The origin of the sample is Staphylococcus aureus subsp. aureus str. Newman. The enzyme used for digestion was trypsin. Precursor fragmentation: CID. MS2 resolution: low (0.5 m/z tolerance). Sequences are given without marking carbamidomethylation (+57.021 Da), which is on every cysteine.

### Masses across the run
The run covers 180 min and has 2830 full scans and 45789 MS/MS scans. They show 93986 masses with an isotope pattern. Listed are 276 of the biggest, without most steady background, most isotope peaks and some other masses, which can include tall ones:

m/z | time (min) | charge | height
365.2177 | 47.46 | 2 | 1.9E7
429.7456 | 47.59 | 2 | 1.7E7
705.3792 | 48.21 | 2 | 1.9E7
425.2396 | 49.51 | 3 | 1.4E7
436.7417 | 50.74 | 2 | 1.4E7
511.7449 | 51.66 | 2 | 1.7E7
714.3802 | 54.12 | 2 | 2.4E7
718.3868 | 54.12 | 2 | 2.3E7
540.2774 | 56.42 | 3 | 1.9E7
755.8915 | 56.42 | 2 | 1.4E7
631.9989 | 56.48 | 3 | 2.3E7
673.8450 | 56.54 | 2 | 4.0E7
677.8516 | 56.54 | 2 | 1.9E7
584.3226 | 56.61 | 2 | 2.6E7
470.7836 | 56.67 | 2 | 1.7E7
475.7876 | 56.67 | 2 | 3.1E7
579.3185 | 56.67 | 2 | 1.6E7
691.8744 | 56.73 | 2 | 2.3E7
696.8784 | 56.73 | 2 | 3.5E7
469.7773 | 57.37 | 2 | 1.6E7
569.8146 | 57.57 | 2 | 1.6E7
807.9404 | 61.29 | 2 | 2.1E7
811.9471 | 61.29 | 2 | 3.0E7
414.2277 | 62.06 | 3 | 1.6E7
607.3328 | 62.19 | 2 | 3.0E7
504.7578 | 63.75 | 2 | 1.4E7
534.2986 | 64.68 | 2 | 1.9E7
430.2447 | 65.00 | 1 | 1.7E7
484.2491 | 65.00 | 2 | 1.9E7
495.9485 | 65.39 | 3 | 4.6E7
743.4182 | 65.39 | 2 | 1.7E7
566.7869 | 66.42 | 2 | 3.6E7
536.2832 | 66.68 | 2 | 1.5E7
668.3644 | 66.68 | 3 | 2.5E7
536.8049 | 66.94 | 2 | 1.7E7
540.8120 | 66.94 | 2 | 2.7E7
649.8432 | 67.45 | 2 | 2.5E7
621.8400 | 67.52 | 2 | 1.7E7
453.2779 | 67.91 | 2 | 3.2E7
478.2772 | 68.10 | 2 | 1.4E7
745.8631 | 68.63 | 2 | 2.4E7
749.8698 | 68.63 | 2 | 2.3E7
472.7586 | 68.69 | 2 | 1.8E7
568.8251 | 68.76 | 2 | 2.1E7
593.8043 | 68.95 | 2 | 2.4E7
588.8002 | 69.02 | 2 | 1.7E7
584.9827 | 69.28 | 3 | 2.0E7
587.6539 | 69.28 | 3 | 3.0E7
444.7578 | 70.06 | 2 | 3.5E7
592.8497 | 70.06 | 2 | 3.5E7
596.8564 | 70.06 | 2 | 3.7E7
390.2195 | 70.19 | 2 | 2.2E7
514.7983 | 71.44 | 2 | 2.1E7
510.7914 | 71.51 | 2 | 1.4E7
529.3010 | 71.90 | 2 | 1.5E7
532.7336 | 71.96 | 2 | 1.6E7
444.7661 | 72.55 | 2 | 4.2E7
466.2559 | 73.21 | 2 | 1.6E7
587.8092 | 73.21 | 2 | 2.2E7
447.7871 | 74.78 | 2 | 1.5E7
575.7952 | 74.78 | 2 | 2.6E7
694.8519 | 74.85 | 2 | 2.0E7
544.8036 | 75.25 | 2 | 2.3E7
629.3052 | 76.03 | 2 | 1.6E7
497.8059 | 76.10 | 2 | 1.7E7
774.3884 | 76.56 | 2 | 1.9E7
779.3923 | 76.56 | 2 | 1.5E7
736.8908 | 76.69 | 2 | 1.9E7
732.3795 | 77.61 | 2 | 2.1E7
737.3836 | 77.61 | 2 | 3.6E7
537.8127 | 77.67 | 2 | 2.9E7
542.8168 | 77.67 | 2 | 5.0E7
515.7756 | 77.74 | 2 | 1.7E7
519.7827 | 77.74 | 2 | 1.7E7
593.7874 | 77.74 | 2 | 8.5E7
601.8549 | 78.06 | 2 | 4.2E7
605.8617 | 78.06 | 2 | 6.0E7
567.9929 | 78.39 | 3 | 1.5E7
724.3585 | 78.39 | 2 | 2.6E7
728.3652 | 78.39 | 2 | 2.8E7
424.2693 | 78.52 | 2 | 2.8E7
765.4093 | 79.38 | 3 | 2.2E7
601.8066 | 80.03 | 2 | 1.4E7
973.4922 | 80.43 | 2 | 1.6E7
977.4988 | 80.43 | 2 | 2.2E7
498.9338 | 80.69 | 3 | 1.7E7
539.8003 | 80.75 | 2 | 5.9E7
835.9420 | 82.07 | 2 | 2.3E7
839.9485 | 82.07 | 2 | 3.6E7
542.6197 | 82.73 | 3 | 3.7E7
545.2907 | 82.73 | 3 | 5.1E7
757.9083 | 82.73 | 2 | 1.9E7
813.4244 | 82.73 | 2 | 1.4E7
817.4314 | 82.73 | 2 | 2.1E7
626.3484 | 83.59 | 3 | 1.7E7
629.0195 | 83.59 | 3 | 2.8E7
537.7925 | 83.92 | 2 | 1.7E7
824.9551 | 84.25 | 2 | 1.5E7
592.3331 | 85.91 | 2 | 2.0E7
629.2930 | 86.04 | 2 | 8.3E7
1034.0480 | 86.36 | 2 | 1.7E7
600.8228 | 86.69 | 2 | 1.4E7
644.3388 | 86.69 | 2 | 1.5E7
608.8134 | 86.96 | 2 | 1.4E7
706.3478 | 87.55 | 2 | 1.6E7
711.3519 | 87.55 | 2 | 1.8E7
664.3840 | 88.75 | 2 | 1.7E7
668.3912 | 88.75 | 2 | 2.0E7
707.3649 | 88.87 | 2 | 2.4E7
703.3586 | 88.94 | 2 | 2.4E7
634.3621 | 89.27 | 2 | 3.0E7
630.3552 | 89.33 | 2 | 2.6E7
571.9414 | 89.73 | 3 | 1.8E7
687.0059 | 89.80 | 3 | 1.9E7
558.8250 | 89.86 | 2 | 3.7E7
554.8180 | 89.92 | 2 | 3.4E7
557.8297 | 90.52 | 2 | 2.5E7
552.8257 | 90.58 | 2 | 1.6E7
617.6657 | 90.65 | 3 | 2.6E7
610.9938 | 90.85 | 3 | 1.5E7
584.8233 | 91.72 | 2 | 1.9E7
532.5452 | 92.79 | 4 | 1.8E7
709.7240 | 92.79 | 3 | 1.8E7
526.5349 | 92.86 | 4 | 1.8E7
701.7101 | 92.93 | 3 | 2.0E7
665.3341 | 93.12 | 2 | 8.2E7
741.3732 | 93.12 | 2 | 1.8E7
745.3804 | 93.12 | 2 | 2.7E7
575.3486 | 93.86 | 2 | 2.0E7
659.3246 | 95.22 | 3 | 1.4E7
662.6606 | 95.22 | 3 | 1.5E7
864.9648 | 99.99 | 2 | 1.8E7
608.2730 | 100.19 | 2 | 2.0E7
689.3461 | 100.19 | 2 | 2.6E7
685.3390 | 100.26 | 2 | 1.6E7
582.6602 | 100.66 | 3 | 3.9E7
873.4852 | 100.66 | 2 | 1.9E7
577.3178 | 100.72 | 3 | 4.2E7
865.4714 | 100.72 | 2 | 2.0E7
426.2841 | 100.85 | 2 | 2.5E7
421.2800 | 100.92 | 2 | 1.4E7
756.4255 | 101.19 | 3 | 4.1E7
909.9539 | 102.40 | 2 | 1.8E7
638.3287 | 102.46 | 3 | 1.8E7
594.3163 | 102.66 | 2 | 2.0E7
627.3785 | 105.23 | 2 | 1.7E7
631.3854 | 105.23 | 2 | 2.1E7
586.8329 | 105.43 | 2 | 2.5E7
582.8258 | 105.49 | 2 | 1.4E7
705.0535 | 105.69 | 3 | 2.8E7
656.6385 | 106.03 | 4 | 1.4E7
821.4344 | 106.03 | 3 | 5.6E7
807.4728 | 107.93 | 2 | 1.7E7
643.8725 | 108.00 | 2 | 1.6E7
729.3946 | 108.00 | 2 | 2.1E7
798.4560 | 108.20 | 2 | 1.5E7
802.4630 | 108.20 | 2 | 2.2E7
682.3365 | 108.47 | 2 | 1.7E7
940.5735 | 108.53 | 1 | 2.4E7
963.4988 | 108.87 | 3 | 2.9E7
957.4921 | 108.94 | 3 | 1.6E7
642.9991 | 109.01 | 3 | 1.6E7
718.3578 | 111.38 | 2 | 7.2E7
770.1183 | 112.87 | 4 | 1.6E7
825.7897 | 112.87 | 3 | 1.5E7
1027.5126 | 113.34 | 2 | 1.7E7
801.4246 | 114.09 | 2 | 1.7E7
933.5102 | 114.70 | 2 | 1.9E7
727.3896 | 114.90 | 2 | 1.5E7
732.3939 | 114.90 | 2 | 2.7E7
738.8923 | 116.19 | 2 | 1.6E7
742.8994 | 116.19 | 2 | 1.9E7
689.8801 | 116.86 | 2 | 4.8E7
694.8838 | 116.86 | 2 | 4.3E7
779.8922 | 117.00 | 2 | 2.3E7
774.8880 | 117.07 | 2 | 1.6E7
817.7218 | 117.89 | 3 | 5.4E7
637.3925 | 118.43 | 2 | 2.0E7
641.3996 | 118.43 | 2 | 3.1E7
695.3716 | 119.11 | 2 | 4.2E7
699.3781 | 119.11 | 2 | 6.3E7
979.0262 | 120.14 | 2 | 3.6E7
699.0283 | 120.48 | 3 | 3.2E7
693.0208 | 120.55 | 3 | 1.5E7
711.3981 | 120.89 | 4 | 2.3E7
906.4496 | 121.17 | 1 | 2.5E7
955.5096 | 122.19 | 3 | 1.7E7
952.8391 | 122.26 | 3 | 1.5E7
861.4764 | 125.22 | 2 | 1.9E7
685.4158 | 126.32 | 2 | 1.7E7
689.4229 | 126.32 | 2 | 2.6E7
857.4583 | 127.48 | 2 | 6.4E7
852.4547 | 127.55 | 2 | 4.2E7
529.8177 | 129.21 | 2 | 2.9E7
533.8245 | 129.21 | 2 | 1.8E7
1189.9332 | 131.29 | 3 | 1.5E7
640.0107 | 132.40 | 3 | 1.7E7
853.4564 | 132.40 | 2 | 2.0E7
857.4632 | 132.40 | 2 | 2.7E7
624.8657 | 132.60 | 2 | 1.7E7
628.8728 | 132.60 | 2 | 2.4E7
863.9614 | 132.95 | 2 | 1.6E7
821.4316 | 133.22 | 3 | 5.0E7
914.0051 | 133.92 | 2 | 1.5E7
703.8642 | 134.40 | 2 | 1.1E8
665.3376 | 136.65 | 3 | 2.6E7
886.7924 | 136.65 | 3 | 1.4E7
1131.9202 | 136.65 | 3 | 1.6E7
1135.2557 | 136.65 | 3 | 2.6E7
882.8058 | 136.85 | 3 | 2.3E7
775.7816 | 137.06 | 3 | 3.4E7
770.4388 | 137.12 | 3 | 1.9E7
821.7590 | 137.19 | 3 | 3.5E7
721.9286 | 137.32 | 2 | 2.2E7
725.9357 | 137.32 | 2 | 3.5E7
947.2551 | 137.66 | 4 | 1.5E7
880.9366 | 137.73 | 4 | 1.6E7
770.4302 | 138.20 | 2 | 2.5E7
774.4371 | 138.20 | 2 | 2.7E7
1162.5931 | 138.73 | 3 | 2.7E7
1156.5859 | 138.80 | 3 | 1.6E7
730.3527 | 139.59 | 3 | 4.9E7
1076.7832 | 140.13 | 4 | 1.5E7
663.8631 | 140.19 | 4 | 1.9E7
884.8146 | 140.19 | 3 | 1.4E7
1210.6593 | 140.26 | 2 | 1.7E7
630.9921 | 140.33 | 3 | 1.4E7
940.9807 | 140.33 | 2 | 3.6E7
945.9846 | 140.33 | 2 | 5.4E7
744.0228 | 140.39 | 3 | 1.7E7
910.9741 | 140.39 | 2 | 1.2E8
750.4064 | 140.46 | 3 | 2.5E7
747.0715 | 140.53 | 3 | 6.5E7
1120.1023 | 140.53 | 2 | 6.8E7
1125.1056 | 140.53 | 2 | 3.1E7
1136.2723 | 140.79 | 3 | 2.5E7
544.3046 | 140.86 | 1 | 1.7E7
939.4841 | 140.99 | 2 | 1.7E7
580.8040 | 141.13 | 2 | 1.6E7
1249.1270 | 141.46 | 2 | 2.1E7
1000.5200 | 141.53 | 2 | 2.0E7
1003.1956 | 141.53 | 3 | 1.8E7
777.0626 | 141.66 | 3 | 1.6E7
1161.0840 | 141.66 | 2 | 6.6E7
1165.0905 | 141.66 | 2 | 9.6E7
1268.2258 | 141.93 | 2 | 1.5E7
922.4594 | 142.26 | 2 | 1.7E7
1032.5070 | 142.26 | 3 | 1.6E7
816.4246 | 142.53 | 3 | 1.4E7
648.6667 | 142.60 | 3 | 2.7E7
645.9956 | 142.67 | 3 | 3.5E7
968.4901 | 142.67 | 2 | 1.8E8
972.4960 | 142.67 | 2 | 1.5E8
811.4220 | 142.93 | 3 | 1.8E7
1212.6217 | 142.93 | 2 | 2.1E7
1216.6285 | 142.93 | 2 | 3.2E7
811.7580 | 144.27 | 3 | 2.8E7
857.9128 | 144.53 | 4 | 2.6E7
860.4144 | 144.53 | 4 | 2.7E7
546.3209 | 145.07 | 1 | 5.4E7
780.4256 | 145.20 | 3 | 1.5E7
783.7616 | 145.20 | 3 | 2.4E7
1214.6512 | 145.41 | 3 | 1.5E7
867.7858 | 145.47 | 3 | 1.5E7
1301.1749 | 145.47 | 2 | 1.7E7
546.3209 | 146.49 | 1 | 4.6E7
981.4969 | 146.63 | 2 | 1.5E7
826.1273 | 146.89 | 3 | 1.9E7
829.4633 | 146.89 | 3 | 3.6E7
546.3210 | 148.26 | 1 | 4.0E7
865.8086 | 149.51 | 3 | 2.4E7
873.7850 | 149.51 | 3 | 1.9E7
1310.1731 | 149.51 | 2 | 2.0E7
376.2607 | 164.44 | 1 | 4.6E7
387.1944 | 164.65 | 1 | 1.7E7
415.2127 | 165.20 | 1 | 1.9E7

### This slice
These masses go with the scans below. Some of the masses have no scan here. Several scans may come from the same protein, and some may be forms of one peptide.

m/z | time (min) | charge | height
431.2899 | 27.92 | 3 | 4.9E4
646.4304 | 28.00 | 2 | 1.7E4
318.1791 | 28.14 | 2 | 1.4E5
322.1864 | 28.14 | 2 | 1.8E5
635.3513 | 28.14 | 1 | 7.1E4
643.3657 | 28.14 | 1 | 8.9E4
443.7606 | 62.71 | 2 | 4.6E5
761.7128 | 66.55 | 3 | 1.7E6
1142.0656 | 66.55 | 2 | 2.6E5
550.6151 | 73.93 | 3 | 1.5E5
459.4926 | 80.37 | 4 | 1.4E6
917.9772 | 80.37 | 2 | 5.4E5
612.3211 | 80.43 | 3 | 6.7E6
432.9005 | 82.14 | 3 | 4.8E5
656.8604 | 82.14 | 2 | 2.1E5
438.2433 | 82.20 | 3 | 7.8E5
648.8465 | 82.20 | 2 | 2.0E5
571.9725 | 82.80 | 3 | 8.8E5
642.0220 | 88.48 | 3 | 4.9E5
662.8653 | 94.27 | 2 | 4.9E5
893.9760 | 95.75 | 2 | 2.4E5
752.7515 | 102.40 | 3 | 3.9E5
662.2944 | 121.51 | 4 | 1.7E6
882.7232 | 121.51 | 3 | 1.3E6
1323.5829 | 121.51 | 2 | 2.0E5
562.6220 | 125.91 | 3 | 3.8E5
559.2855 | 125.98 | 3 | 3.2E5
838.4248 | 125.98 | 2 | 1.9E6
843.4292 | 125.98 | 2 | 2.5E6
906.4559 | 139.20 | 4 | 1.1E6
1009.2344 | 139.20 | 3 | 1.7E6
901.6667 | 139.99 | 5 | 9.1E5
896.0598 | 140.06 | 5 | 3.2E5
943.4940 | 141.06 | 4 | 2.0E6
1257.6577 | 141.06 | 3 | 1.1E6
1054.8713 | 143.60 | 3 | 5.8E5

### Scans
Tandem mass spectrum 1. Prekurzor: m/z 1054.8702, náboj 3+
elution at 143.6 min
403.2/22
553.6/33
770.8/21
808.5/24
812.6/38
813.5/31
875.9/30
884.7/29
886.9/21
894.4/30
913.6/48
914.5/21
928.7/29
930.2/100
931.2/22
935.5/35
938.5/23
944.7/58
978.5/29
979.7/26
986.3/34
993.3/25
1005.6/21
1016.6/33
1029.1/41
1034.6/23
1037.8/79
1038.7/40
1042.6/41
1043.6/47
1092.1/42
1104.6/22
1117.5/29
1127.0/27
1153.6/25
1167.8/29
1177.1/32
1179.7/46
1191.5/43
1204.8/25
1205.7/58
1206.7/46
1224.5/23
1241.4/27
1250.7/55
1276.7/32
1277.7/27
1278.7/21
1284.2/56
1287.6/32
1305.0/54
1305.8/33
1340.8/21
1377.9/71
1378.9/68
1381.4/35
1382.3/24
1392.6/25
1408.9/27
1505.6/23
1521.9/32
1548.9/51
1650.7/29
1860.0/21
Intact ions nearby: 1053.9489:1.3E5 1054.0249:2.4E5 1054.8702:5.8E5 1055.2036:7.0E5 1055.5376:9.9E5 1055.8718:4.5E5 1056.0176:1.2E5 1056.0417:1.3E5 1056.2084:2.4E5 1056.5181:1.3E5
Ion assignments: 812.6 is y6+ | 913.6 is y7+ | 1042.6 is y8+ | 1205.7 is y9+ | 1276.7 is y10+ | 1377.9 is y11+ | 930.2 is y16++ | 1179.7 is y21++ | 1005.6 is b10+ | 1104.6 is b11+ | 1191.5 is b12+ | 1305.0 is b13+ | 808.5 is b16++ | 884.7 is b18-H2O++ | 914.5 is y7+ isotope | 1206.7 is y9+ isotope | 1277.7 is y10+ isotope | 1305.8 is b13+ isotope | 1378.9 is y11+ isotope
Possible identities:
  APHNISANEAVSLPLTGITAYETFFDTFK[+8.0142] (strong)

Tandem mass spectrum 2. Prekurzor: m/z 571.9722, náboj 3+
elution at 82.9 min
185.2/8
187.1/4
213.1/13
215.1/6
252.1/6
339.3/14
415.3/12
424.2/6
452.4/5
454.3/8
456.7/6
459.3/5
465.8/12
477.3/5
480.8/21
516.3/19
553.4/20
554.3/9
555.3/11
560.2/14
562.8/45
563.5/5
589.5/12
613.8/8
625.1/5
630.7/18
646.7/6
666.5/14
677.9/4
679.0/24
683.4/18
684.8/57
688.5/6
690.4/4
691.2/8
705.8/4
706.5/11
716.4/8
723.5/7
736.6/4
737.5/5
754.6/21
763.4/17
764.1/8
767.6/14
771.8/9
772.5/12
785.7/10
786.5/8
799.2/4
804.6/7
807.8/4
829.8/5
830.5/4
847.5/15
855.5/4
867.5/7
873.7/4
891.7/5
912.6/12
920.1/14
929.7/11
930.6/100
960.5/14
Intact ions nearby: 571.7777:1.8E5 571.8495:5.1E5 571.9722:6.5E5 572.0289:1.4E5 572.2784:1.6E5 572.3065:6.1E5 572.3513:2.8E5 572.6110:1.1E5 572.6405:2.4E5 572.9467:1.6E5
Ion assignments: 454.3 is y4+ | 555.3 is y5+ | 683.4 is y6+ | 754.6 is y7+ | 867.5 is y8+ | 772.5 is y15++ | 847.5 is b9+ | 424.2 is b9++ | 960.5 is b10+ | 480.8 is b10++ | 516.3 is b11++ | 723.5 is b15++ | 252.1 is y2-NH3+ | 716.4 is b8-H2O+ | 415.3 is b9-H2O++
Possible identities:
  VAGNYAASLLAQTNANK[+8.0142] (strong)

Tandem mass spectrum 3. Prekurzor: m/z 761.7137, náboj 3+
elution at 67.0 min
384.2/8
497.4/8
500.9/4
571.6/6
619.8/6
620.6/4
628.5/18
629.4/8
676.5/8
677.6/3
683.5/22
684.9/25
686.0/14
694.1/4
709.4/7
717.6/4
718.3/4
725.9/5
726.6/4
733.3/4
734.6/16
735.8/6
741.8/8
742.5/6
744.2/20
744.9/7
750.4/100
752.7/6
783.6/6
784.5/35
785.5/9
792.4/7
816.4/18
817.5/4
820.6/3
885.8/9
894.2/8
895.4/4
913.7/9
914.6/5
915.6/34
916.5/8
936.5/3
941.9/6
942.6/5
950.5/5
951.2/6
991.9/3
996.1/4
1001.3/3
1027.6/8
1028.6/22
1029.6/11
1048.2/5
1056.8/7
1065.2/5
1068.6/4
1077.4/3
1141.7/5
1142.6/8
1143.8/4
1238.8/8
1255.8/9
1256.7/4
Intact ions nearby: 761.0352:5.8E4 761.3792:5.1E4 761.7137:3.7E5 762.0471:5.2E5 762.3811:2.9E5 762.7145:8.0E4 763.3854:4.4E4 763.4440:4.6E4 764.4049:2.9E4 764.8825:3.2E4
Ion assignments: 497.4 is y4+ | 683.5 is y6+ | 784.5 is y7+ | 913.7 is y8+ | 1027.6 is y9+ | 1141.7 is y10+ | 1255.8 is y11+ | 628.5 is y11++ | 684.9 is y12++ | 734.6 is y13++ | 996.1 is y17++ | 816.4 is b6+ | 915.6 is b7+ | 1028.6 is b8+ | 1142.6 is b9+ | 750.4 is b12++ | 894.2 is b15++ | 950.5 is b16++ | 1065.2 is b18++ | 741.8 is b12-H2O++ or b12-NH3++ | 785.5 is y7+ isotope | 817.5 is b6+ isotope | 914.6 is y8+ isotope | 916.5 is b7+ isotope | 1029.6 is b8+ isotope | 1143.8 is b9+ isotope
Possible identities:
  YEDR[+10.0083]EIVINNNETGEITQK[+8.0142] (very strong)

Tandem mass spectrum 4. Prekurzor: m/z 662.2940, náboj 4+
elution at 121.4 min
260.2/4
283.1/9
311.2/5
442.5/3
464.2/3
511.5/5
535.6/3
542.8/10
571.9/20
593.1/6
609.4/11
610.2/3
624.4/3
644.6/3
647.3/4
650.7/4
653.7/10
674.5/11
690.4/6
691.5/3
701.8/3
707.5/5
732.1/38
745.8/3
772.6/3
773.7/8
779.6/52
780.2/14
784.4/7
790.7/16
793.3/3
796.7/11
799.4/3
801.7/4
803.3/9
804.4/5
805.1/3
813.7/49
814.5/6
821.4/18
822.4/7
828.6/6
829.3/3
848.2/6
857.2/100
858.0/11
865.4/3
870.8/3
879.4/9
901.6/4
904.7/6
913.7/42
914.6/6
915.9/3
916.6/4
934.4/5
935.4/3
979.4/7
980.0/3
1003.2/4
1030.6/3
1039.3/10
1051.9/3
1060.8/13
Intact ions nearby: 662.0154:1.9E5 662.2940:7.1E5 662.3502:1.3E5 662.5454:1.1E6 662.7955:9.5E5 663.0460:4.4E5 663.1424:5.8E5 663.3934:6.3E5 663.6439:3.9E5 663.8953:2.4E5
Ion assignments: 260.2 is y2+ | 674.5 is y11++ | 813.7 is y13++ | 542.8 is y13+++ | 857.2 is y14++ | 571.9 is y14+++ | 913.7 is y15++ | 609.4 is y15+++ | 1060.8 is y17++ | 779.6 is y19+++ | 311.2 is b2+ | 690.4 is b5+ | 821.4 is b6+ | 934.4 is b7+ | 796.7 is b19+++ | 803.3 is b6-H2O+ | 780.2 is b12-H2O++ | 283.1 is a2+ | 732.1 is y12++ or b11++ | 691.5 is b5+ isotope | 804.4 is b6-H2O+ isotope | 822.4 is b6+ isotope | 935.4 is b7+ isotope
Possible identities:
  YFTDYMLSYDYDADKGWHDLK (very strong)

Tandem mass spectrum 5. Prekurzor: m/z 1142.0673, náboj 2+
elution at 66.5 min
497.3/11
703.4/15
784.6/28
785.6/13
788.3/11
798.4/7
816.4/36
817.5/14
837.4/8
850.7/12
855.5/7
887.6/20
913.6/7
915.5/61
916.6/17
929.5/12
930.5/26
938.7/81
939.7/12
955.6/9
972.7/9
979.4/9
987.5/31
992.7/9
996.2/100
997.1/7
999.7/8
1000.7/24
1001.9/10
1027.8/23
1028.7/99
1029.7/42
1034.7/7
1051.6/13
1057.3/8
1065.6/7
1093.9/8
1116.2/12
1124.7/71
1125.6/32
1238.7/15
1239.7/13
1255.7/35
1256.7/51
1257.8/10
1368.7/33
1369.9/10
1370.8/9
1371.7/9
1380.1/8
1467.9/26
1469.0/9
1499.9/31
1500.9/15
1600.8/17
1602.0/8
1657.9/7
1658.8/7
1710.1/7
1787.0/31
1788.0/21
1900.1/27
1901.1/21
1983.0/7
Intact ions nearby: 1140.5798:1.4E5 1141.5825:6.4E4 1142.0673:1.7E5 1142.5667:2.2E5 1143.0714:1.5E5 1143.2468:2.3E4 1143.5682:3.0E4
Same neutral mass as scan 3, at another charge and at about the same time. The peaks in common include scan 3's b7+, b8+, y4+, y7+, y8+, y9+, y11+ and y17++.
Ion assignments: 497.3 is y4+ | 784.6 is y7+ | 913.6 is y8+ | 1027.8 is y9+ | 1255.7 is y11+ | 1368.7 is y12+ | 1467.9 is y13+ | 1710.1 is y15+ | 855.5 is y15++ | 938.7 is y16++ | 996.2 is y17++ | 703.4 is b5+ | 816.4 is b6+ | 915.5 is b7+ | 1028.7 is b8+ | 1256.7 is b10+ | 1499.9 is b12+ | 1600.8 is b13+ | 1657.9 is b14+ | 1787.0 is b15+ | 1900.1 is b16+ | 798.4 is b6-H2O+ | 1983.0 is b17-H2O+ | 887.6 is a7+ | 1000.7 is a8+ | 1124.7 is b9-H2O+ or y10-NH3+ | 1238.7 is b10-H2O+ or y11-NH3+ | 785.6 is y7+ isotope | 817.5 is b6+ isotope | 916.6 is b7+ isotope | 1029.7 is b8+ isotope | 1257.8 is b10+ isotope | 1369.9 is y12+ isotope | 1469.0 is y13+ isotope | 1500.9 is b12+ isotope | 1602.0 is b13+ isotope | 1658.8 is b14+ isotope | 1788.0 is b15+ isotope | 1901.1 is b16+ isotope
Possible identities:
  YEDR[+10.0083]EIVINNNETGEITQK[+8.0142] (very strong)

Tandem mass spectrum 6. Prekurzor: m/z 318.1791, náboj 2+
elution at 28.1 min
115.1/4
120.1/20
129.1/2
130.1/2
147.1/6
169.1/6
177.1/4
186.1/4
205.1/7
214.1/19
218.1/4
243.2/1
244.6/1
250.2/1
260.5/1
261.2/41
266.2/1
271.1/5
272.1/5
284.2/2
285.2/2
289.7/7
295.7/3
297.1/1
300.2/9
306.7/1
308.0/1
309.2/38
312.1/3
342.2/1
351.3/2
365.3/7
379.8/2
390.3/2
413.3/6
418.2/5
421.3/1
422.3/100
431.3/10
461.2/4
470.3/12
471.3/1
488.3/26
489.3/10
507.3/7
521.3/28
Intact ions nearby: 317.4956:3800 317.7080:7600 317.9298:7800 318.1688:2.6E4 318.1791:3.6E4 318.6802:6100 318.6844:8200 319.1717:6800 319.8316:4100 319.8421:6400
Ion assignments: 147.1 is y1+ | 218.1 is y2+ | 365.3 is y3+ | 422.3 is y4+ | 521.3 is y5+ | 261.2 is y5++ | 289.7 is y6++ | 115.1 is b2+ | 214.1 is b3+ | 271.1 is b4+ | 418.2 is b5+ | 489.3 is b6+ | 129.1 is y1-H2O+ | 130.1 is y1-NH3+ | 186.1 is a3+ | 461.2 is a6+ | 309.2 is precursor-H2O++ | 120.1 is immonium F
Possible identities:
  GGVGFAK (very strong)

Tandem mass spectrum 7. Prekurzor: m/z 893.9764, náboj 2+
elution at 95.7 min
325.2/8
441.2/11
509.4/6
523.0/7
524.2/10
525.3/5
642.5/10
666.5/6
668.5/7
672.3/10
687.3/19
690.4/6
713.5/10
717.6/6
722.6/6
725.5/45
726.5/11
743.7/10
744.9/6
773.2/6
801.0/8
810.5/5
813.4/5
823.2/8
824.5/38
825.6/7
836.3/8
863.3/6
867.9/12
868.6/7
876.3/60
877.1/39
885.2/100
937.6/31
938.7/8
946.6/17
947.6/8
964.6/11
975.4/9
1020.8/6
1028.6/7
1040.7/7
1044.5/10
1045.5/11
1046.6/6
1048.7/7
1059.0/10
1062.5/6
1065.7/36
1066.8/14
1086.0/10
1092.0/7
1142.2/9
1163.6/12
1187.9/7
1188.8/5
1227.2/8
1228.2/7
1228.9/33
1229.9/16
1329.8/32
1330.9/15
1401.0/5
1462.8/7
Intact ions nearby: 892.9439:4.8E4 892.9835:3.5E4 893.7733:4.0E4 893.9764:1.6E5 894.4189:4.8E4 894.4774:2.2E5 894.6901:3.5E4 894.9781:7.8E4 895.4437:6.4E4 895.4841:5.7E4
Ion assignments: 325.2 is y3+ | 509.4 is y5+ | 725.5 is y7+ | 824.5 is y8+ | 937.6 is y9+ | 1065.7 is y10+ | 1228.9 is y11+ | 1329.8 is y12+ | 1062.5 is b10+ | 1462.8 is b14+ | 1048.7 is y10-NH3+ | 441.2 is b5-NH3+ | 946.6 is b9-NH3+ | 1044.5 is b10-H2O+ | 1045.5 is b10-NH3+ | 885.2 is precursor-H2O++ | 726.5 is y7+ isotope | 825.6 is y8+ isotope | 938.7 is y9+ isotope | 947.6 is b9-NH3+ isotope | 1046.6 is b10-NH3+ isotope | 1066.8 is y10+ isotope | 1229.9 is y11+ isotope | 1330.9 is y12+ isotope
Possible identities:
  QGSNATYQLVSEAIVAK[+8.0142] (very strong)

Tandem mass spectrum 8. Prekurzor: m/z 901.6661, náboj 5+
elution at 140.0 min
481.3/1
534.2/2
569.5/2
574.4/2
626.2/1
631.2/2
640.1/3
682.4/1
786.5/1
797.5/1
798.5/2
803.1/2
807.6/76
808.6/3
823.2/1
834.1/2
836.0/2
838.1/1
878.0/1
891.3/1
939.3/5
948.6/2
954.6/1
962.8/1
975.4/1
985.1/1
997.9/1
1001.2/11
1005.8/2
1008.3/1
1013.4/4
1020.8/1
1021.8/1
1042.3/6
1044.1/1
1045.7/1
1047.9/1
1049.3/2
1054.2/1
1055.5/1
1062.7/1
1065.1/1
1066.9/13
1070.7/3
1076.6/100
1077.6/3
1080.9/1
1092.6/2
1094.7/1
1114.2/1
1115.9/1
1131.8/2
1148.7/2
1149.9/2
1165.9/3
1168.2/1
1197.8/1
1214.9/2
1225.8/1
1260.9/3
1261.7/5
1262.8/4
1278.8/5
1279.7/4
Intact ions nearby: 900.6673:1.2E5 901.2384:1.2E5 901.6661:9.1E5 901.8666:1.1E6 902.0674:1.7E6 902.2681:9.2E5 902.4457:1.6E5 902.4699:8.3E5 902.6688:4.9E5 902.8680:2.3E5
Ion assignments: 798.5 is y7+ | 1001.2 is y28+++ | 1076.6 is y30+++ | 569.5 is b5+ | 1165.9 is b9+ | 1278.8 is b10+ | 640.1 is b10++ | 1148.7 is b9-NH3+ | 1261.7 is b10-NH3+ | 1262.8 is b10-NH3+ isotope | 1279.7 is b10+ isotope
Possible identities:
  QLVDIER[+10.0083]DWIPEGEGQSLYIR[+10.0083]PFVFATEGALGVGASHQYK[+8.0142] (weak)
  QLVDLER[+10.0083]DWIPEGEGQSLYIR[+10.0083]PFVFATEGALGVGASHQYK[+8.0142] (weak)

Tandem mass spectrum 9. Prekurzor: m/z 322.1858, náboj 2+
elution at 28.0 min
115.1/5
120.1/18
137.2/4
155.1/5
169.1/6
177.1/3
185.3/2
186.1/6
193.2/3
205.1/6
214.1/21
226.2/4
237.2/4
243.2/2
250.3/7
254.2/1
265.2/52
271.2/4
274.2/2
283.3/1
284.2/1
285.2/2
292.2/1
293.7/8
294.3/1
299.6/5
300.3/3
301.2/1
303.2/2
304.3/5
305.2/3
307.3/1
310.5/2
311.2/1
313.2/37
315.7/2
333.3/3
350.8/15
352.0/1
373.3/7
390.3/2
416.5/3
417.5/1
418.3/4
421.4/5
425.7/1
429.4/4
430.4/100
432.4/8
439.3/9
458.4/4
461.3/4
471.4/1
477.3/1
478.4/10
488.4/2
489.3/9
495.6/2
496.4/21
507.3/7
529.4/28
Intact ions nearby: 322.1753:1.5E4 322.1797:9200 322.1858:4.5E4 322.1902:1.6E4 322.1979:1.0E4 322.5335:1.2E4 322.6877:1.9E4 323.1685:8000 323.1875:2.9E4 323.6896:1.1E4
Against scan 6, the neutral mass is about 8.01 Da heavier. Recurring here: that scan's b2+, b3+, b4+, b5+ and b6+. Shifted by that mass: scan 6's y1+ to 155.1, y2+ to 226.2, y3+ to 373.3, y4+ to 430.4, y5+ to 529.4.
Ion assignments: 155.1 is y1+ | 226.2 is y2+ | 373.3 is y3+ | 430.4 is y4+ | 529.4 is y5+ | 265.2 is y5++ | 115.1 is b2+ | 214.1 is b3+ | 271.2 is b4+ | 418.3 is b5+ | 489.3 is b6+ | 137.2 is y1-H2O+ | 186.1 is a3+ | 243.2 is a4+ | 390.3 is a5+ | 461.3 is a6+ | 313.2 is precursor-H2O++ | 120.1 is immonium F
Possible identities:
  GGVGFAK[+8.0142] (very strong)

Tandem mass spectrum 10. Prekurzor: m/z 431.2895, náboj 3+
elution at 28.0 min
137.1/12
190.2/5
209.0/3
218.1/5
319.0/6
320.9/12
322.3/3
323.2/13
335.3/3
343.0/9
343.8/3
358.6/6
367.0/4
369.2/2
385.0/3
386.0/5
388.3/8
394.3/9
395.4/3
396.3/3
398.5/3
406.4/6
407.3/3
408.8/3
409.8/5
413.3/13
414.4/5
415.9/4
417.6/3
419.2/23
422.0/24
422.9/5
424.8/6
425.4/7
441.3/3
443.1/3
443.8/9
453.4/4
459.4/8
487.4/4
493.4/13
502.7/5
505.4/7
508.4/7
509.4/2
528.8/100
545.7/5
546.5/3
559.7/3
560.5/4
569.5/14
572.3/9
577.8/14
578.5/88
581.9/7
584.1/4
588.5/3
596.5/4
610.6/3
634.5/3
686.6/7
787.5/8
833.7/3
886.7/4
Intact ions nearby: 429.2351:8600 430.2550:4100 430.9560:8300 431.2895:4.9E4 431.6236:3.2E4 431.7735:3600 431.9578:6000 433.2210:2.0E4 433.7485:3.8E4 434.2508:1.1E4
Ion assignments: 323.2 is y3+ | 459.4 is y4+ | 572.3 is y5+ | 787.5 is y7+ | 394.3 is y7++ | 886.7 is y8+ | 443.8 is y8++ | 493.4 is y9++ | 528.8 is y10++ | 578.5 is y11++ | 406.4 is b4+ | 505.4 is b5+ | 833.7 is b8+ | 137.1 is y1-H2O+ | 441.3 is y4-H2O+ | 388.3 is b4-H2O+ | 487.4 is b5-H2O+ | 588.5 is b6-H2O+ | 569.5 is b11++ or y11-H2O++
Possible identities:
  K[+8.0142]VAVVTNLK[+8.0142]PAK[+8.0142] (very strong)

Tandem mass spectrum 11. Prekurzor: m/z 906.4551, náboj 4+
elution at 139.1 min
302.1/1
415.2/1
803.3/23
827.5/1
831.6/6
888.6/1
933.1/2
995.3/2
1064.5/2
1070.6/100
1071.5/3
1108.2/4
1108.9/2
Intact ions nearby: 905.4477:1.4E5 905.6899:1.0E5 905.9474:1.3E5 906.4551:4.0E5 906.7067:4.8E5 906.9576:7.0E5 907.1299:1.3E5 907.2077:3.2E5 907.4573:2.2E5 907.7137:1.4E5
Ion assignments: 1070.6 is y30+++ | 1108.2 is y31+++ | 302.1 is b2+ | 415.2 is b3+ | 995.3 is b9-NH3+
Possible identities:
  DWIPEGEGQSLYIRPFVFATEGALGVGASHQYK (weak)

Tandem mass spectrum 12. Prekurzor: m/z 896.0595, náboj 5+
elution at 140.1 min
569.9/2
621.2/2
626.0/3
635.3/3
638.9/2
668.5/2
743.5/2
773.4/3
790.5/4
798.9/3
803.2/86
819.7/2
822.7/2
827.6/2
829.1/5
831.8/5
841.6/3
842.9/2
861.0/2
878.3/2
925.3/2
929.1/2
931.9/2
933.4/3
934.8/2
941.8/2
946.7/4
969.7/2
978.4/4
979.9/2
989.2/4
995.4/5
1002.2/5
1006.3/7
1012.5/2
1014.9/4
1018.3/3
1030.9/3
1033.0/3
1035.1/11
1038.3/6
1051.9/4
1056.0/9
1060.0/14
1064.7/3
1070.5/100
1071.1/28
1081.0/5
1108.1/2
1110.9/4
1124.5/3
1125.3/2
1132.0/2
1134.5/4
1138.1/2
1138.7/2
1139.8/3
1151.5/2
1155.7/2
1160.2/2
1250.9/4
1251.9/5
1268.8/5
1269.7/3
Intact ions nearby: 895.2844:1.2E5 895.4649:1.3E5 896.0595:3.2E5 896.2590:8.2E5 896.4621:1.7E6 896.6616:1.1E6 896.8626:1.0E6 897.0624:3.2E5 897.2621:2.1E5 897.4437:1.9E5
Ion assignments: 790.5 is y7+ | 946.7 is y9+ | 1070.5 is y30+++ | 1155.7 is b9+ | 1268.8 is b10+ | 1060.0 is y20-NH3++ or y10+ | 1269.7 is b10+ isotope
Possible identities:
  QLVDIERDWIPEGEGQSLYIRPFVFATEGALGVGASHQYK (weak)
  QLVDLERDWIPEGEGQSLYIRPFVFATEGALGVGASHQYK (weak)

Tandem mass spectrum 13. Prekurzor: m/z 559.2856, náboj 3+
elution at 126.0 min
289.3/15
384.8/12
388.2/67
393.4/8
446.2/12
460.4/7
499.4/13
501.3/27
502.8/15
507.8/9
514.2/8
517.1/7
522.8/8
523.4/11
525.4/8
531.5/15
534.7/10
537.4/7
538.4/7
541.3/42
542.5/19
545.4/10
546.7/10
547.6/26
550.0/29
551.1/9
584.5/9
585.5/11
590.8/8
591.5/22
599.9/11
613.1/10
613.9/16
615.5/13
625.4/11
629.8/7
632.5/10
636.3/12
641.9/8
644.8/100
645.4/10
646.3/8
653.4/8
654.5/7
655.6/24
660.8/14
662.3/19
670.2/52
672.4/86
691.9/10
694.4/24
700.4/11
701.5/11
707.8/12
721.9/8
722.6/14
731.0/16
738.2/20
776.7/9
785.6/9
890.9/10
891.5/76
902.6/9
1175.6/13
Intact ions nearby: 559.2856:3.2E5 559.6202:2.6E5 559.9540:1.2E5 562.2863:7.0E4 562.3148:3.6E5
Ion assignments: 289.3 is y2+ | 388.2 is y3+ | 501.3 is y4+ | 615.5 is y5+ | 672.4 is y6+ | 785.6 is y7+ | 393.4 is y7++ | 507.8 is y9++ | 599.9 is y11++ | 731.0 is y13++ | 662.3 is b6+ | 891.5 is b8+ | 446.2 is b8++ | 502.8 is b9++ | 531.5 is b10++ | 1175.6 is b11+ | 644.8 is b12++ | 694.4 is b13++ | 460.4 is b4-H2O+
Possible identities:
  TNFDLANDLGNLVNR (very strong)

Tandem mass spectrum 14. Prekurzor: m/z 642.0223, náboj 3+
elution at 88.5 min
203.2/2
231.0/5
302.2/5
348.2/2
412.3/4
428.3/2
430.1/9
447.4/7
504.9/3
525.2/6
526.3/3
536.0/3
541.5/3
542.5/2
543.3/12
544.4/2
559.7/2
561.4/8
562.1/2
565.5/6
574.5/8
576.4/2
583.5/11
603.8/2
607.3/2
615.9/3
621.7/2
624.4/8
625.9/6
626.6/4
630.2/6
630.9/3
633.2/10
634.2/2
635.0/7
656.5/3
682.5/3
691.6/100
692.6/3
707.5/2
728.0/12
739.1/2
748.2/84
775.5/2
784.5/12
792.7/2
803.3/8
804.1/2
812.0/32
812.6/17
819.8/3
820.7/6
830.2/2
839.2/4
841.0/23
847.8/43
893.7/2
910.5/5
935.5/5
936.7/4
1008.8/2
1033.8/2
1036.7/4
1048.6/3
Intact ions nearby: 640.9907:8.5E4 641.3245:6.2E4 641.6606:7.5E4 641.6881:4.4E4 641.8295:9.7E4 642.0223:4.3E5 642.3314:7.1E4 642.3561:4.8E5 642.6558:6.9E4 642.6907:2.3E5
Ion assignments: 893.7 is y8+ | 447.4 is y8++ | 504.9 is y9++ | 561.4 is y10++ | 691.6 is y12++ | 748.2 is y13++ | 812.0 is y14++ | 847.8 is y15++ | 231.0 is b2+ | 302.2 is b3+ | 430.1 is b4+ | 543.3 is b5+ | 656.5 is b6+ | 803.3 is b7+ | 544.4 is b5+ isotope
Possible identities:
  DDAQIIFIDTPGIHK[+8.0142]PK[+8.0142] (very strong)

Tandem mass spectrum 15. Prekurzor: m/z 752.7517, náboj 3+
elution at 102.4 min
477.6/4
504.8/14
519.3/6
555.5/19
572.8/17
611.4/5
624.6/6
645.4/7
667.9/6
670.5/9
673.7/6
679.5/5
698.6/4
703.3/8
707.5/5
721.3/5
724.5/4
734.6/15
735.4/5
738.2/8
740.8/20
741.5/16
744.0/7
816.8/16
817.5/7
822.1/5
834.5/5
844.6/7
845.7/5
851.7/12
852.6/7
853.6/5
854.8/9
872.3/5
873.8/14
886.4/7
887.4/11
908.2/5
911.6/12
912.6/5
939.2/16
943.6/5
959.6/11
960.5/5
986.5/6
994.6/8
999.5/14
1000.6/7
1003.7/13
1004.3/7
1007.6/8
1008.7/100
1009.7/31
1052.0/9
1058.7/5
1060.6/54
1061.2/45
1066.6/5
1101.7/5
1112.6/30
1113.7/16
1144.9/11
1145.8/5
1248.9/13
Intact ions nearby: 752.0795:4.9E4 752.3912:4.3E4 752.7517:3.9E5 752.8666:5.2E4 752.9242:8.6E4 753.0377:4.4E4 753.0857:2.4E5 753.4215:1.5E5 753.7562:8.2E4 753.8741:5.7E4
Ion assignments: 555.5 is y5+ | 670.5 is y6+ | 741.5 is y7+ | 911.6 is y9+ | 1008.7 is y10+ | 504.8 is y10++ | 1144.9 is y11+ | 572.8 is y11++ | 703.3 is y13++ | 873.8 is y16++ | 939.2 is y17++ | 1003.7 is y18++ | 1060.6 is y19++ | 999.5 is b8+ | 1112.6 is b9+ | 1248.9 is b10+ | 851.7 is b15++ | 908.2 is b16++ | 943.6 is b17++ | 724.5 is y7-NH3+ | 994.6 is y18-H2O++ | 834.5 is b7-H2O+ | 912.6 is y9+ isotope | 1000.6 is b8+ isotope | 1009.7 is y10+ isotope | 1113.7 is b9+ isotope | 1145.8 is y11+ isotope
Possible identities:
  K[+8.0142]NEMINNFIK[+8.0142]PGLADLAVSR[+10.0083] (very strong)

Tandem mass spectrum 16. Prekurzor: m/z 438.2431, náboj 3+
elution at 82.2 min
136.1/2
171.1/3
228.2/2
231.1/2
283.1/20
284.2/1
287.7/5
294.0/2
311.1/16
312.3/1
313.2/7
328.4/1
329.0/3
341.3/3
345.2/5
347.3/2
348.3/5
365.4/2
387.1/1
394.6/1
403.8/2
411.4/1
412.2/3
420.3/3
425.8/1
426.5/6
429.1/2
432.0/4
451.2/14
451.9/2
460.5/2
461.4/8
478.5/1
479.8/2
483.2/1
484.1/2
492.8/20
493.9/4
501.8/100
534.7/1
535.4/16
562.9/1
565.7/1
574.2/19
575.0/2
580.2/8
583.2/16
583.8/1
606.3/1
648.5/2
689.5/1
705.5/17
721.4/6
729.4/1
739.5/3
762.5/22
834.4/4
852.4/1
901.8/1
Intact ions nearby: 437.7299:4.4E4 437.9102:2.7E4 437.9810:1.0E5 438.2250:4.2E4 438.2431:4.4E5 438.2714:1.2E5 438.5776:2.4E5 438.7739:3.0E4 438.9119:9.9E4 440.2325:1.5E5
Ion assignments: 348.3 is y3+ | 461.4 is y4+ | 287.7 is y5++ | 689.5 is y6+ | 345.2 is y6++ | 451.2 is y8++ | 501.8 is y9++ | 583.2 is y10++ | 311.1 is b2+ | 412.2 is b3+ | 852.4 is b7+ | 492.8 is y9-H2O++ | 721.4 is b6-H2O+ | 834.4 is b7-H2O+ | 283.1 is a2+
Possible identities:
  FYTPDDIIGK[+8.0142]K[+8.0142] (very strong)

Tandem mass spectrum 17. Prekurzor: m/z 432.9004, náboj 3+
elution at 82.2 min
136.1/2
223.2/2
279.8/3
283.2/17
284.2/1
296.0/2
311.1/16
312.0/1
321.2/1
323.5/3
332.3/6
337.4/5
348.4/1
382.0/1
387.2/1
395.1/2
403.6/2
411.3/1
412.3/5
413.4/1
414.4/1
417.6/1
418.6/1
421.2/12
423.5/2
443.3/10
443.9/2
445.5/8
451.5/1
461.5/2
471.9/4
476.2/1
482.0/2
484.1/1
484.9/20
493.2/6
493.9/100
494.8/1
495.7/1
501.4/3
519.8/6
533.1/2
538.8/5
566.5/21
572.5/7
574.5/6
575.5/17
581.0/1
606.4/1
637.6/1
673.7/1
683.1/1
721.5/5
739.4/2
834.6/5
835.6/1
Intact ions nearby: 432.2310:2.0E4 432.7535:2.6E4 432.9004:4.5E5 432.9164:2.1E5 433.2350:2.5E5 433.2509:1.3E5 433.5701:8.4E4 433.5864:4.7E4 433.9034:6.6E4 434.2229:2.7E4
Compared with scan 16, the neutral mass is about 16.03 Da lighter. Recurring here: scan 16's b2+ and b3+. Shifted by that mass, divided by the ion's charge: scan 16's y3+ to 332.3, y4+ to 445.5, y5++ to 279.8, y6++ to 337.4, y8++ to 443.3.
Ion assignments: 332.3 is y3+ | 445.5 is y4+ | 279.8 is y5++ | 337.4 is y6++ | 443.3 is y8++ | 493.9 is y9++ | 575.5 is y10++ | 311.1 is b2+ | 412.3 is b3+ | 739.4 is b6+ | 484.9 is y9-H2O++ | 566.5 is y10-H2O++ | 283.2 is a2+ | 136.1 is immonium Y | 413.4 is b3+ isotope
Possible identities:
  FYTPDDIIGKK (very strong)

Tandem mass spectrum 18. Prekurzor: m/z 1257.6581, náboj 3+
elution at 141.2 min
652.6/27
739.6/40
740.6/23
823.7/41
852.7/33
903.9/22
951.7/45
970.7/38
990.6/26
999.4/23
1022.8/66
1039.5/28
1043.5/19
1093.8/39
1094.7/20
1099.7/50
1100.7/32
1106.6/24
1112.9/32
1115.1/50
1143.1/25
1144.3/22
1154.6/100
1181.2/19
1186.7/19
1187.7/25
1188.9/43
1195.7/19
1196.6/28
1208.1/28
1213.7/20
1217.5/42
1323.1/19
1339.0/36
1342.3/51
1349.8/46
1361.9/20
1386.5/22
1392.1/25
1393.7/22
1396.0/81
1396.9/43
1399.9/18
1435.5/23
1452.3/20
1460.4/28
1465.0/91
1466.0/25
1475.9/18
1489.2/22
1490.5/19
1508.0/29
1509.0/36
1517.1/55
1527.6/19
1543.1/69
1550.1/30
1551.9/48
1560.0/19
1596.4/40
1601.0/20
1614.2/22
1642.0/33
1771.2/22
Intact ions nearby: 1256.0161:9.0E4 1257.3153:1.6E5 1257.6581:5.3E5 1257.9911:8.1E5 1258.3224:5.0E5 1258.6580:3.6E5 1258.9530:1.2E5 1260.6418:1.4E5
Ion assignments: 652.6 is y6+ | 739.6 is y7+ | 852.7 is y8+ | 951.7 is y9+ | 1022.8 is y10+ | 1093.8 is y11+ | 1339.0 is y14+ | 1396.0 is y15+ | 1543.1 is y16+ | 1642.0 is y17+ | 1771.2 is y18+ | 1154.6 is y23++ | 823.7 is b7+ | 970.7 is b8+ | 1099.7 is b9+ | 1186.7 is b10+ | 1349.8 is b11+ | 1601.0 is b13+ | 1115.1 is b19++ | 1188.9 is b20++ | 1217.5 is b21++ | 1460.4 is b27++ | 1517.1 is b28++ | 1508.0 is b28-H2O++ | 1196.6 is b34+++ or y34-H2O+++ | 740.6 is y7+ isotope | 1094.7 is y11+ isotope | 1100.7 is b9+ isotope | 1396.9 is y15+ isotope
Possible identities:
  R[+10.0083]VSIDELFESYDK[+8.0142]GELTEVFGSGTAAVISPVGTLR[+10.0083] (very strong)

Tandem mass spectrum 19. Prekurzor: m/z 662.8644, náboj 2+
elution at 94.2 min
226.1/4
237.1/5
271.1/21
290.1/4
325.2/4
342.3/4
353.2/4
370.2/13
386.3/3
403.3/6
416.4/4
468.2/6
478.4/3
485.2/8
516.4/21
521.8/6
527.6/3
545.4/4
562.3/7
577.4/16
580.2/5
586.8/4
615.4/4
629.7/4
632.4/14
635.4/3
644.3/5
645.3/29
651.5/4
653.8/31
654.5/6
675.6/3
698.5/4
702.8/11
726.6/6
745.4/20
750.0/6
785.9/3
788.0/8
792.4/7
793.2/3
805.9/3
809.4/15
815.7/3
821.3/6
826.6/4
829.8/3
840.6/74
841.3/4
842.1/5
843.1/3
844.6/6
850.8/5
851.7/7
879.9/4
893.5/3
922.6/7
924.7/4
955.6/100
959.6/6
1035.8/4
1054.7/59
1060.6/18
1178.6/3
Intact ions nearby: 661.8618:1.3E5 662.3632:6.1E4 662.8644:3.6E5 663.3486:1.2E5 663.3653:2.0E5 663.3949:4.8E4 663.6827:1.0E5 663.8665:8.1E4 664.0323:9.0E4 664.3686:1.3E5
Ion assignments: 290.1 is y2+ | 403.3 is y3+ | 516.4 is y4+ | 840.6 is y7+ | 955.6 is y8+ | 478.4 is y8++ | 1054.7 is y9+ | 577.4 is y10++ | 271.1 is b3+ | 370.2 is b4+ | 485.2 is b5+ | 809.4 is b8+ | 922.6 is b9+ | 1035.8 is b10+ | 386.3 is y3-NH3+ | 353.2 is b4-NH3+ | 468.2 is b5-NH3+ | 792.4 is b8-NH3+ | 342.3 is a4+ | 653.8 is precursor-H2O++
Possible identities:
  GNVVDPNILIDR (very strong)

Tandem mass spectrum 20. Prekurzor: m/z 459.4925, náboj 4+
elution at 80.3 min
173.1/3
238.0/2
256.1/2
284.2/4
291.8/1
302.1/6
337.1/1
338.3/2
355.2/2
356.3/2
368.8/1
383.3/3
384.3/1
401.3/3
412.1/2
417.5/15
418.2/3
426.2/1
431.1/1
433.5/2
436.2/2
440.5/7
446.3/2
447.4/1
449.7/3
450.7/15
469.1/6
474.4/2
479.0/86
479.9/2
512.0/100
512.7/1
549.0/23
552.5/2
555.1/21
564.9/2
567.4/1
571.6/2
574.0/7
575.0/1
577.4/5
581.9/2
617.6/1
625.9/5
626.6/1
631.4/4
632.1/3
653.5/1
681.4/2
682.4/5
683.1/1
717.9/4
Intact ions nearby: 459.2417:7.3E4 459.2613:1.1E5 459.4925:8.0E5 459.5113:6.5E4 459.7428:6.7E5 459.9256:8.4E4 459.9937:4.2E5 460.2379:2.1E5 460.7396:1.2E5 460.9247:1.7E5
Ion assignments: 625.9 is y9++ | 417.5 is y9+++ | 682.4 is y10++ | 717.9 is y11++ | 479.0 is y11+++ | 512.0 is y12+++ | 555.1 is y13+++ | 173.1 is b2+ | 302.1 is b3+ | 401.3 is b4+ | 549.0 is y13-H2O+++ | 284.2 is b3-H2O+ | 383.3 is b4-H2O+
Possible identities:
  DGEVALFR[+10.0083]PEENFK[+8.0142]R[+10.0083] (very strong)

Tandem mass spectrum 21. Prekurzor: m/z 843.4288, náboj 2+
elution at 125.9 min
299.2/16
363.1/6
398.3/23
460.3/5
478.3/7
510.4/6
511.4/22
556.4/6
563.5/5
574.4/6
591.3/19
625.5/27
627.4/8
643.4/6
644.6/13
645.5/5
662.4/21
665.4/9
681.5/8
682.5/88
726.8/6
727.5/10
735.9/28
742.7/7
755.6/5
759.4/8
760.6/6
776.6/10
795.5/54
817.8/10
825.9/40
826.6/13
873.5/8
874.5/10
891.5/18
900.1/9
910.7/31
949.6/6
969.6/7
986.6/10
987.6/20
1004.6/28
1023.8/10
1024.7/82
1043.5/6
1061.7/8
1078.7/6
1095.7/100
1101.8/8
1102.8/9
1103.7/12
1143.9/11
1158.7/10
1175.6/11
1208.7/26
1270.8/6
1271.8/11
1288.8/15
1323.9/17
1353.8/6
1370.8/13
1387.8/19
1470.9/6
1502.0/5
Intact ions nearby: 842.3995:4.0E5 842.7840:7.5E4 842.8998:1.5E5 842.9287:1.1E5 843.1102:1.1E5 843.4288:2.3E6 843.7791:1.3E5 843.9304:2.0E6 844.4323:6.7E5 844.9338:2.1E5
Relative to scan 13, the neutral mass is about 10.01 Da heavier. Shared peaks include scan 13's b6+, b8+ and b11+. Shifted by that mass: scan 13's y2+ to 299.2, y3+ to 398.3, y4+ to 511.4, y5+ to 625.5, y6+ to 682.5.
Ion assignments: 299.2 is y2+ | 398.3 is y3+ | 511.4 is y4+ | 625.5 is y5+ | 682.5 is y6+ | 795.5 is y7+ | 910.7 is y8+ | 1024.7 is y9+ | 1095.7 is y10+ | 1208.7 is y11+ | 1323.9 is y12+ | 1470.9 is y13+ | 735.9 is y13++ | 363.1 is b3+ | 478.3 is b4+ | 591.3 is b5+ | 662.4 is b6+ | 891.5 is b8+ | 1004.6 is b9+ | 1061.7 is b10+ | 1175.6 is b11+ | 1288.8 is b12+ | 1387.8 is b13+ | 1502.0 is b14+ | 665.4 is y6-NH3+ | 1078.7 is y10-NH3+ | 460.3 is b4-H2O+ | 574.4 is b5-NH3+ | 759.4 is b7-NH3+ | 873.5 is b8-H2O+ | 874.5 is b8-NH3+ | 986.6 is b9-H2O+ | 987.6 is b9-NH3+ | 1043.5 is b10-H2O+ | 1158.7 is b11-NH3+ | 1270.8 is b12-H2O+ | 1370.8 is b13-NH3+ | 563.5 is a5+
Possible identities:
  TNFDLANDLGNLVNR[+10.0083] (very strong)

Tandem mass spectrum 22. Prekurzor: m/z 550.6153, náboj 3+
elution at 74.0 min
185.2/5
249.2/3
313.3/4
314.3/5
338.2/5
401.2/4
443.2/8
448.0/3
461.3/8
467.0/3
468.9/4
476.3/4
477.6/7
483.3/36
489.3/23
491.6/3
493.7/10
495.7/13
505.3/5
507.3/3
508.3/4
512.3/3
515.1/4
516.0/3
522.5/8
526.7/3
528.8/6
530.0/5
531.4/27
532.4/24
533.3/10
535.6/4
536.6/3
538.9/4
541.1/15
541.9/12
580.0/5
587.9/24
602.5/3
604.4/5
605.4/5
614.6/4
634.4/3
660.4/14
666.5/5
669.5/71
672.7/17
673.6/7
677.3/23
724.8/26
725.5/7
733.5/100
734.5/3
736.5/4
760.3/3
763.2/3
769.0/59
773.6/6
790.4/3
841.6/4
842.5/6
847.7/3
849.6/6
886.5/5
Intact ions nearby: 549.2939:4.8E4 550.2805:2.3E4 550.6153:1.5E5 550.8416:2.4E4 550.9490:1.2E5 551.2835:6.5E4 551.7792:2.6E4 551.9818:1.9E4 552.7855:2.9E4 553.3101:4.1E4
Ion assignments: 790.4 is y6+ | 531.4 is y9++ | 587.9 is y10++ | 669.5 is y11++ | 733.5 is y12++ | 489.3 is y12+++ | 769.0 is y13++ | 313.3 is b3+ | 476.3 is b4+ | 660.4 is b6+ | 495.7 is y8++ or b9++ | 724.8 is y12-H2O++ or y12-NH3++
Possible identities:
  IAQYLATVEEYHGR (very strong)

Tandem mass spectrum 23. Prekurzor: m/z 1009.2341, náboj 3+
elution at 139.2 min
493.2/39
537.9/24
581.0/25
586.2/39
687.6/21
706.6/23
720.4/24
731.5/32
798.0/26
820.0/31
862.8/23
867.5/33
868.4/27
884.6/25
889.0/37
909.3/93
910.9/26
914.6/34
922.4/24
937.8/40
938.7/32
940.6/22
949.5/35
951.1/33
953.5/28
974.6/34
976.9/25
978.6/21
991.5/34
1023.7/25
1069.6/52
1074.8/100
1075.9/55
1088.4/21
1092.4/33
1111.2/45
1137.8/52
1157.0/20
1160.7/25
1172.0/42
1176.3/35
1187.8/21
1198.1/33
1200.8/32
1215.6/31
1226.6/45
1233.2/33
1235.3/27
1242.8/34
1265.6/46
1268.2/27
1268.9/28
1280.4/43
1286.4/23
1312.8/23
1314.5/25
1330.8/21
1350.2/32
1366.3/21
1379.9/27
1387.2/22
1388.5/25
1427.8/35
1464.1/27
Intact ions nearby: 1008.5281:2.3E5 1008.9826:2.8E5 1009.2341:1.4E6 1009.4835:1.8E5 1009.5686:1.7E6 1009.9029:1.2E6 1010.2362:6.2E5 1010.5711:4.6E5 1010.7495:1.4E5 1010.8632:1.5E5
Ion assignments: 706.6 is y7+ | 1074.8 is y11+ | 537.9 is y11++ | 1187.8 is y12+ | 687.6 is y14++ | 1198.1 is y24++ | 1226.6 is b12+ | 976.9 is b19++ | 1160.7 is b23++ | 1379.9 is b28++ | 1075.9 is y11+ isotope
Possible identities:
  SEGMILSAEK[+8.0142]DGVLTLVSLPSAIPNGAVIK[+8.0142] (weak)

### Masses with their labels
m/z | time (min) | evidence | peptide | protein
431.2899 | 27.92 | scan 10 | K[+8.0142]VAVVTNLK[+8.0142]PAK[+8.0142] | metG
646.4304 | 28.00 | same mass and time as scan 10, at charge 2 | K[+8.0142]VAVVTNLK[+8.0142]PAK[+8.0142] | metG
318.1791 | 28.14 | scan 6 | GGVGFAK | ilvE
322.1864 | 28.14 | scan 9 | GGVGFAK[+8.0142] | ilvE
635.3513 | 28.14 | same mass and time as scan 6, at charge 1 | GGVGFAK | ilvE
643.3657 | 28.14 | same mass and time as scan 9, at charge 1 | GGVGFAK[+8.0142] | ilvE
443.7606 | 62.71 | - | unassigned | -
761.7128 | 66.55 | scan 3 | YEDR[+10.0083]EIVINNNETGEITQK[+8.0142] | ilvE
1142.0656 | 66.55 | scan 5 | YEDR[+10.0083]EIVINNNETGEITQK[+8.0142] | ilvE
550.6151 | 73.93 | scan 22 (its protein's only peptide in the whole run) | IAQYLATVEEYHGR | Uncharacterized protein (A0A0H3K7K3) (rests on one peptide)
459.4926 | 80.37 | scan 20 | DGEVALFR[+10.0083]PEENFK[+8.0142]R[+10.0083] | ilvE
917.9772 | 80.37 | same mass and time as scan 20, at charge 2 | DGEVALFR[+10.0083]PEENFK[+8.0142]R[+10.0083] | ilvE
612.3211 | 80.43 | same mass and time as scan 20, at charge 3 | DGEVALFR[+10.0083]PEENFK[+8.0142]R[+10.0083] | ilvE
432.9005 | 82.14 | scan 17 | FYTPDDIIGKK | metG
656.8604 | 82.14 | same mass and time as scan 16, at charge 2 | FYTPDDIIGK[+8.0142]K[+8.0142] | metG
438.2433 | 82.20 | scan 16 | FYTPDDIIGK[+8.0142]K[+8.0142] | metG
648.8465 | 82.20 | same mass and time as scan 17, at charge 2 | FYTPDDIIGKK | metG
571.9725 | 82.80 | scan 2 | VAGNYAASLLAQTNANK[+8.0142] | ilvE
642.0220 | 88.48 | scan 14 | DDAQIIFIDTPGIHK[+8.0142]PK[+8.0142] | era
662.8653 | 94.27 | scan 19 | GNVVDPNILIDR | metG
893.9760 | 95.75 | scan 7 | QGSNATYQLVSEAIVAK[+8.0142] | SAV2186
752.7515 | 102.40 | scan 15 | K[+8.0142]NEMINNFIK[+8.0142]PGLADLAVSR[+10.0083] | metG
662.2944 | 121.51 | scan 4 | YFTDYMLSYDYDADKGWHDLK | ilvE
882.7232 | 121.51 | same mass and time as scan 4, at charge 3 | YFTDYMLSYDYDADKGWHDLK | ilvE
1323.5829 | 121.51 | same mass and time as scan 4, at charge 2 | YFTDYMLSYDYDADKGWHDLK | ilvE
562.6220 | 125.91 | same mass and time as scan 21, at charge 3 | TNFDLANDLGNLVNR[+10.0083] | metG
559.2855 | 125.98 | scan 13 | TNFDLANDLGNLVNR | metG
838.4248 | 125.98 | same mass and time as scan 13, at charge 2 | TNFDLANDLGNLVNR | metG
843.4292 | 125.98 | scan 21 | TNFDLANDLGNLVNR[+10.0083] | metG
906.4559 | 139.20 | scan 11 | DWIPEGEGQSLYIRPFVFATEGALGVGASHQYK (uncertain) | ilvE, if the peptide is right
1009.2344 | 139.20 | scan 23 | SEGMILSAEK[+8.0142]DGVLTLVSLPSAIPNGAVIK[+8.0142] (uncertain) | metG, if the peptide is right
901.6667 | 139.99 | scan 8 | QLVDIER[+10.0083]DWIPEGEGQSLYIR[+10.0083]PFVFATEGALGVGASHQYK[+8.0142] (I or L uncertain) | ilvE
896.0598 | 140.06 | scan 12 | QLVDIERDWIPEGEGQSLYIRPFVFATEGALGVGASHQYK (I or L uncertain) | ilvE
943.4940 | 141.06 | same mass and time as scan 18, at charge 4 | R[+10.0083]VSIDELFESYDK[+8.0142]GELTEVFGSGTAAVISPVGTLR[+10.0083] | ilvE
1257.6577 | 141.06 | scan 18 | R[+10.0083]VSIDELFESYDK[+8.0142]GELTEVFGSGTAAVISPVGTLR[+10.0083] | ilvE
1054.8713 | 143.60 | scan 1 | APHNISANEAVSLPLTGITAYETFFDTFK[+8.0142] | SAV2186

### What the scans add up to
- Scans 1 and 7: 2 peptides of Zinc-type alcohol dehydrogenase-like protein SAV2186 (SAV2186, P63475). These scans cover residues 94-139 of its 335 residues.
- Scans 2, 3, 4, 5, 6, 8, 9, 12, 18 and 20: 7 peptides of Probable branched-chain-amino-acid aminotransferase (ilvE, P63512). These scans cover residues 27-47, 79-93, 117-156, 190-213 and 279-332 of its 358 residues. Scan 11 may belong here too.
- Scans 10, 13, 15, 16, 17, 19 and 21: 5 peptides of Methionine--tRNA ligase (metG, P67578). These scans cover residues 198-217, 314-325, 356-370 and 601-622 of its 657 residues. Scan 23 may belong here too.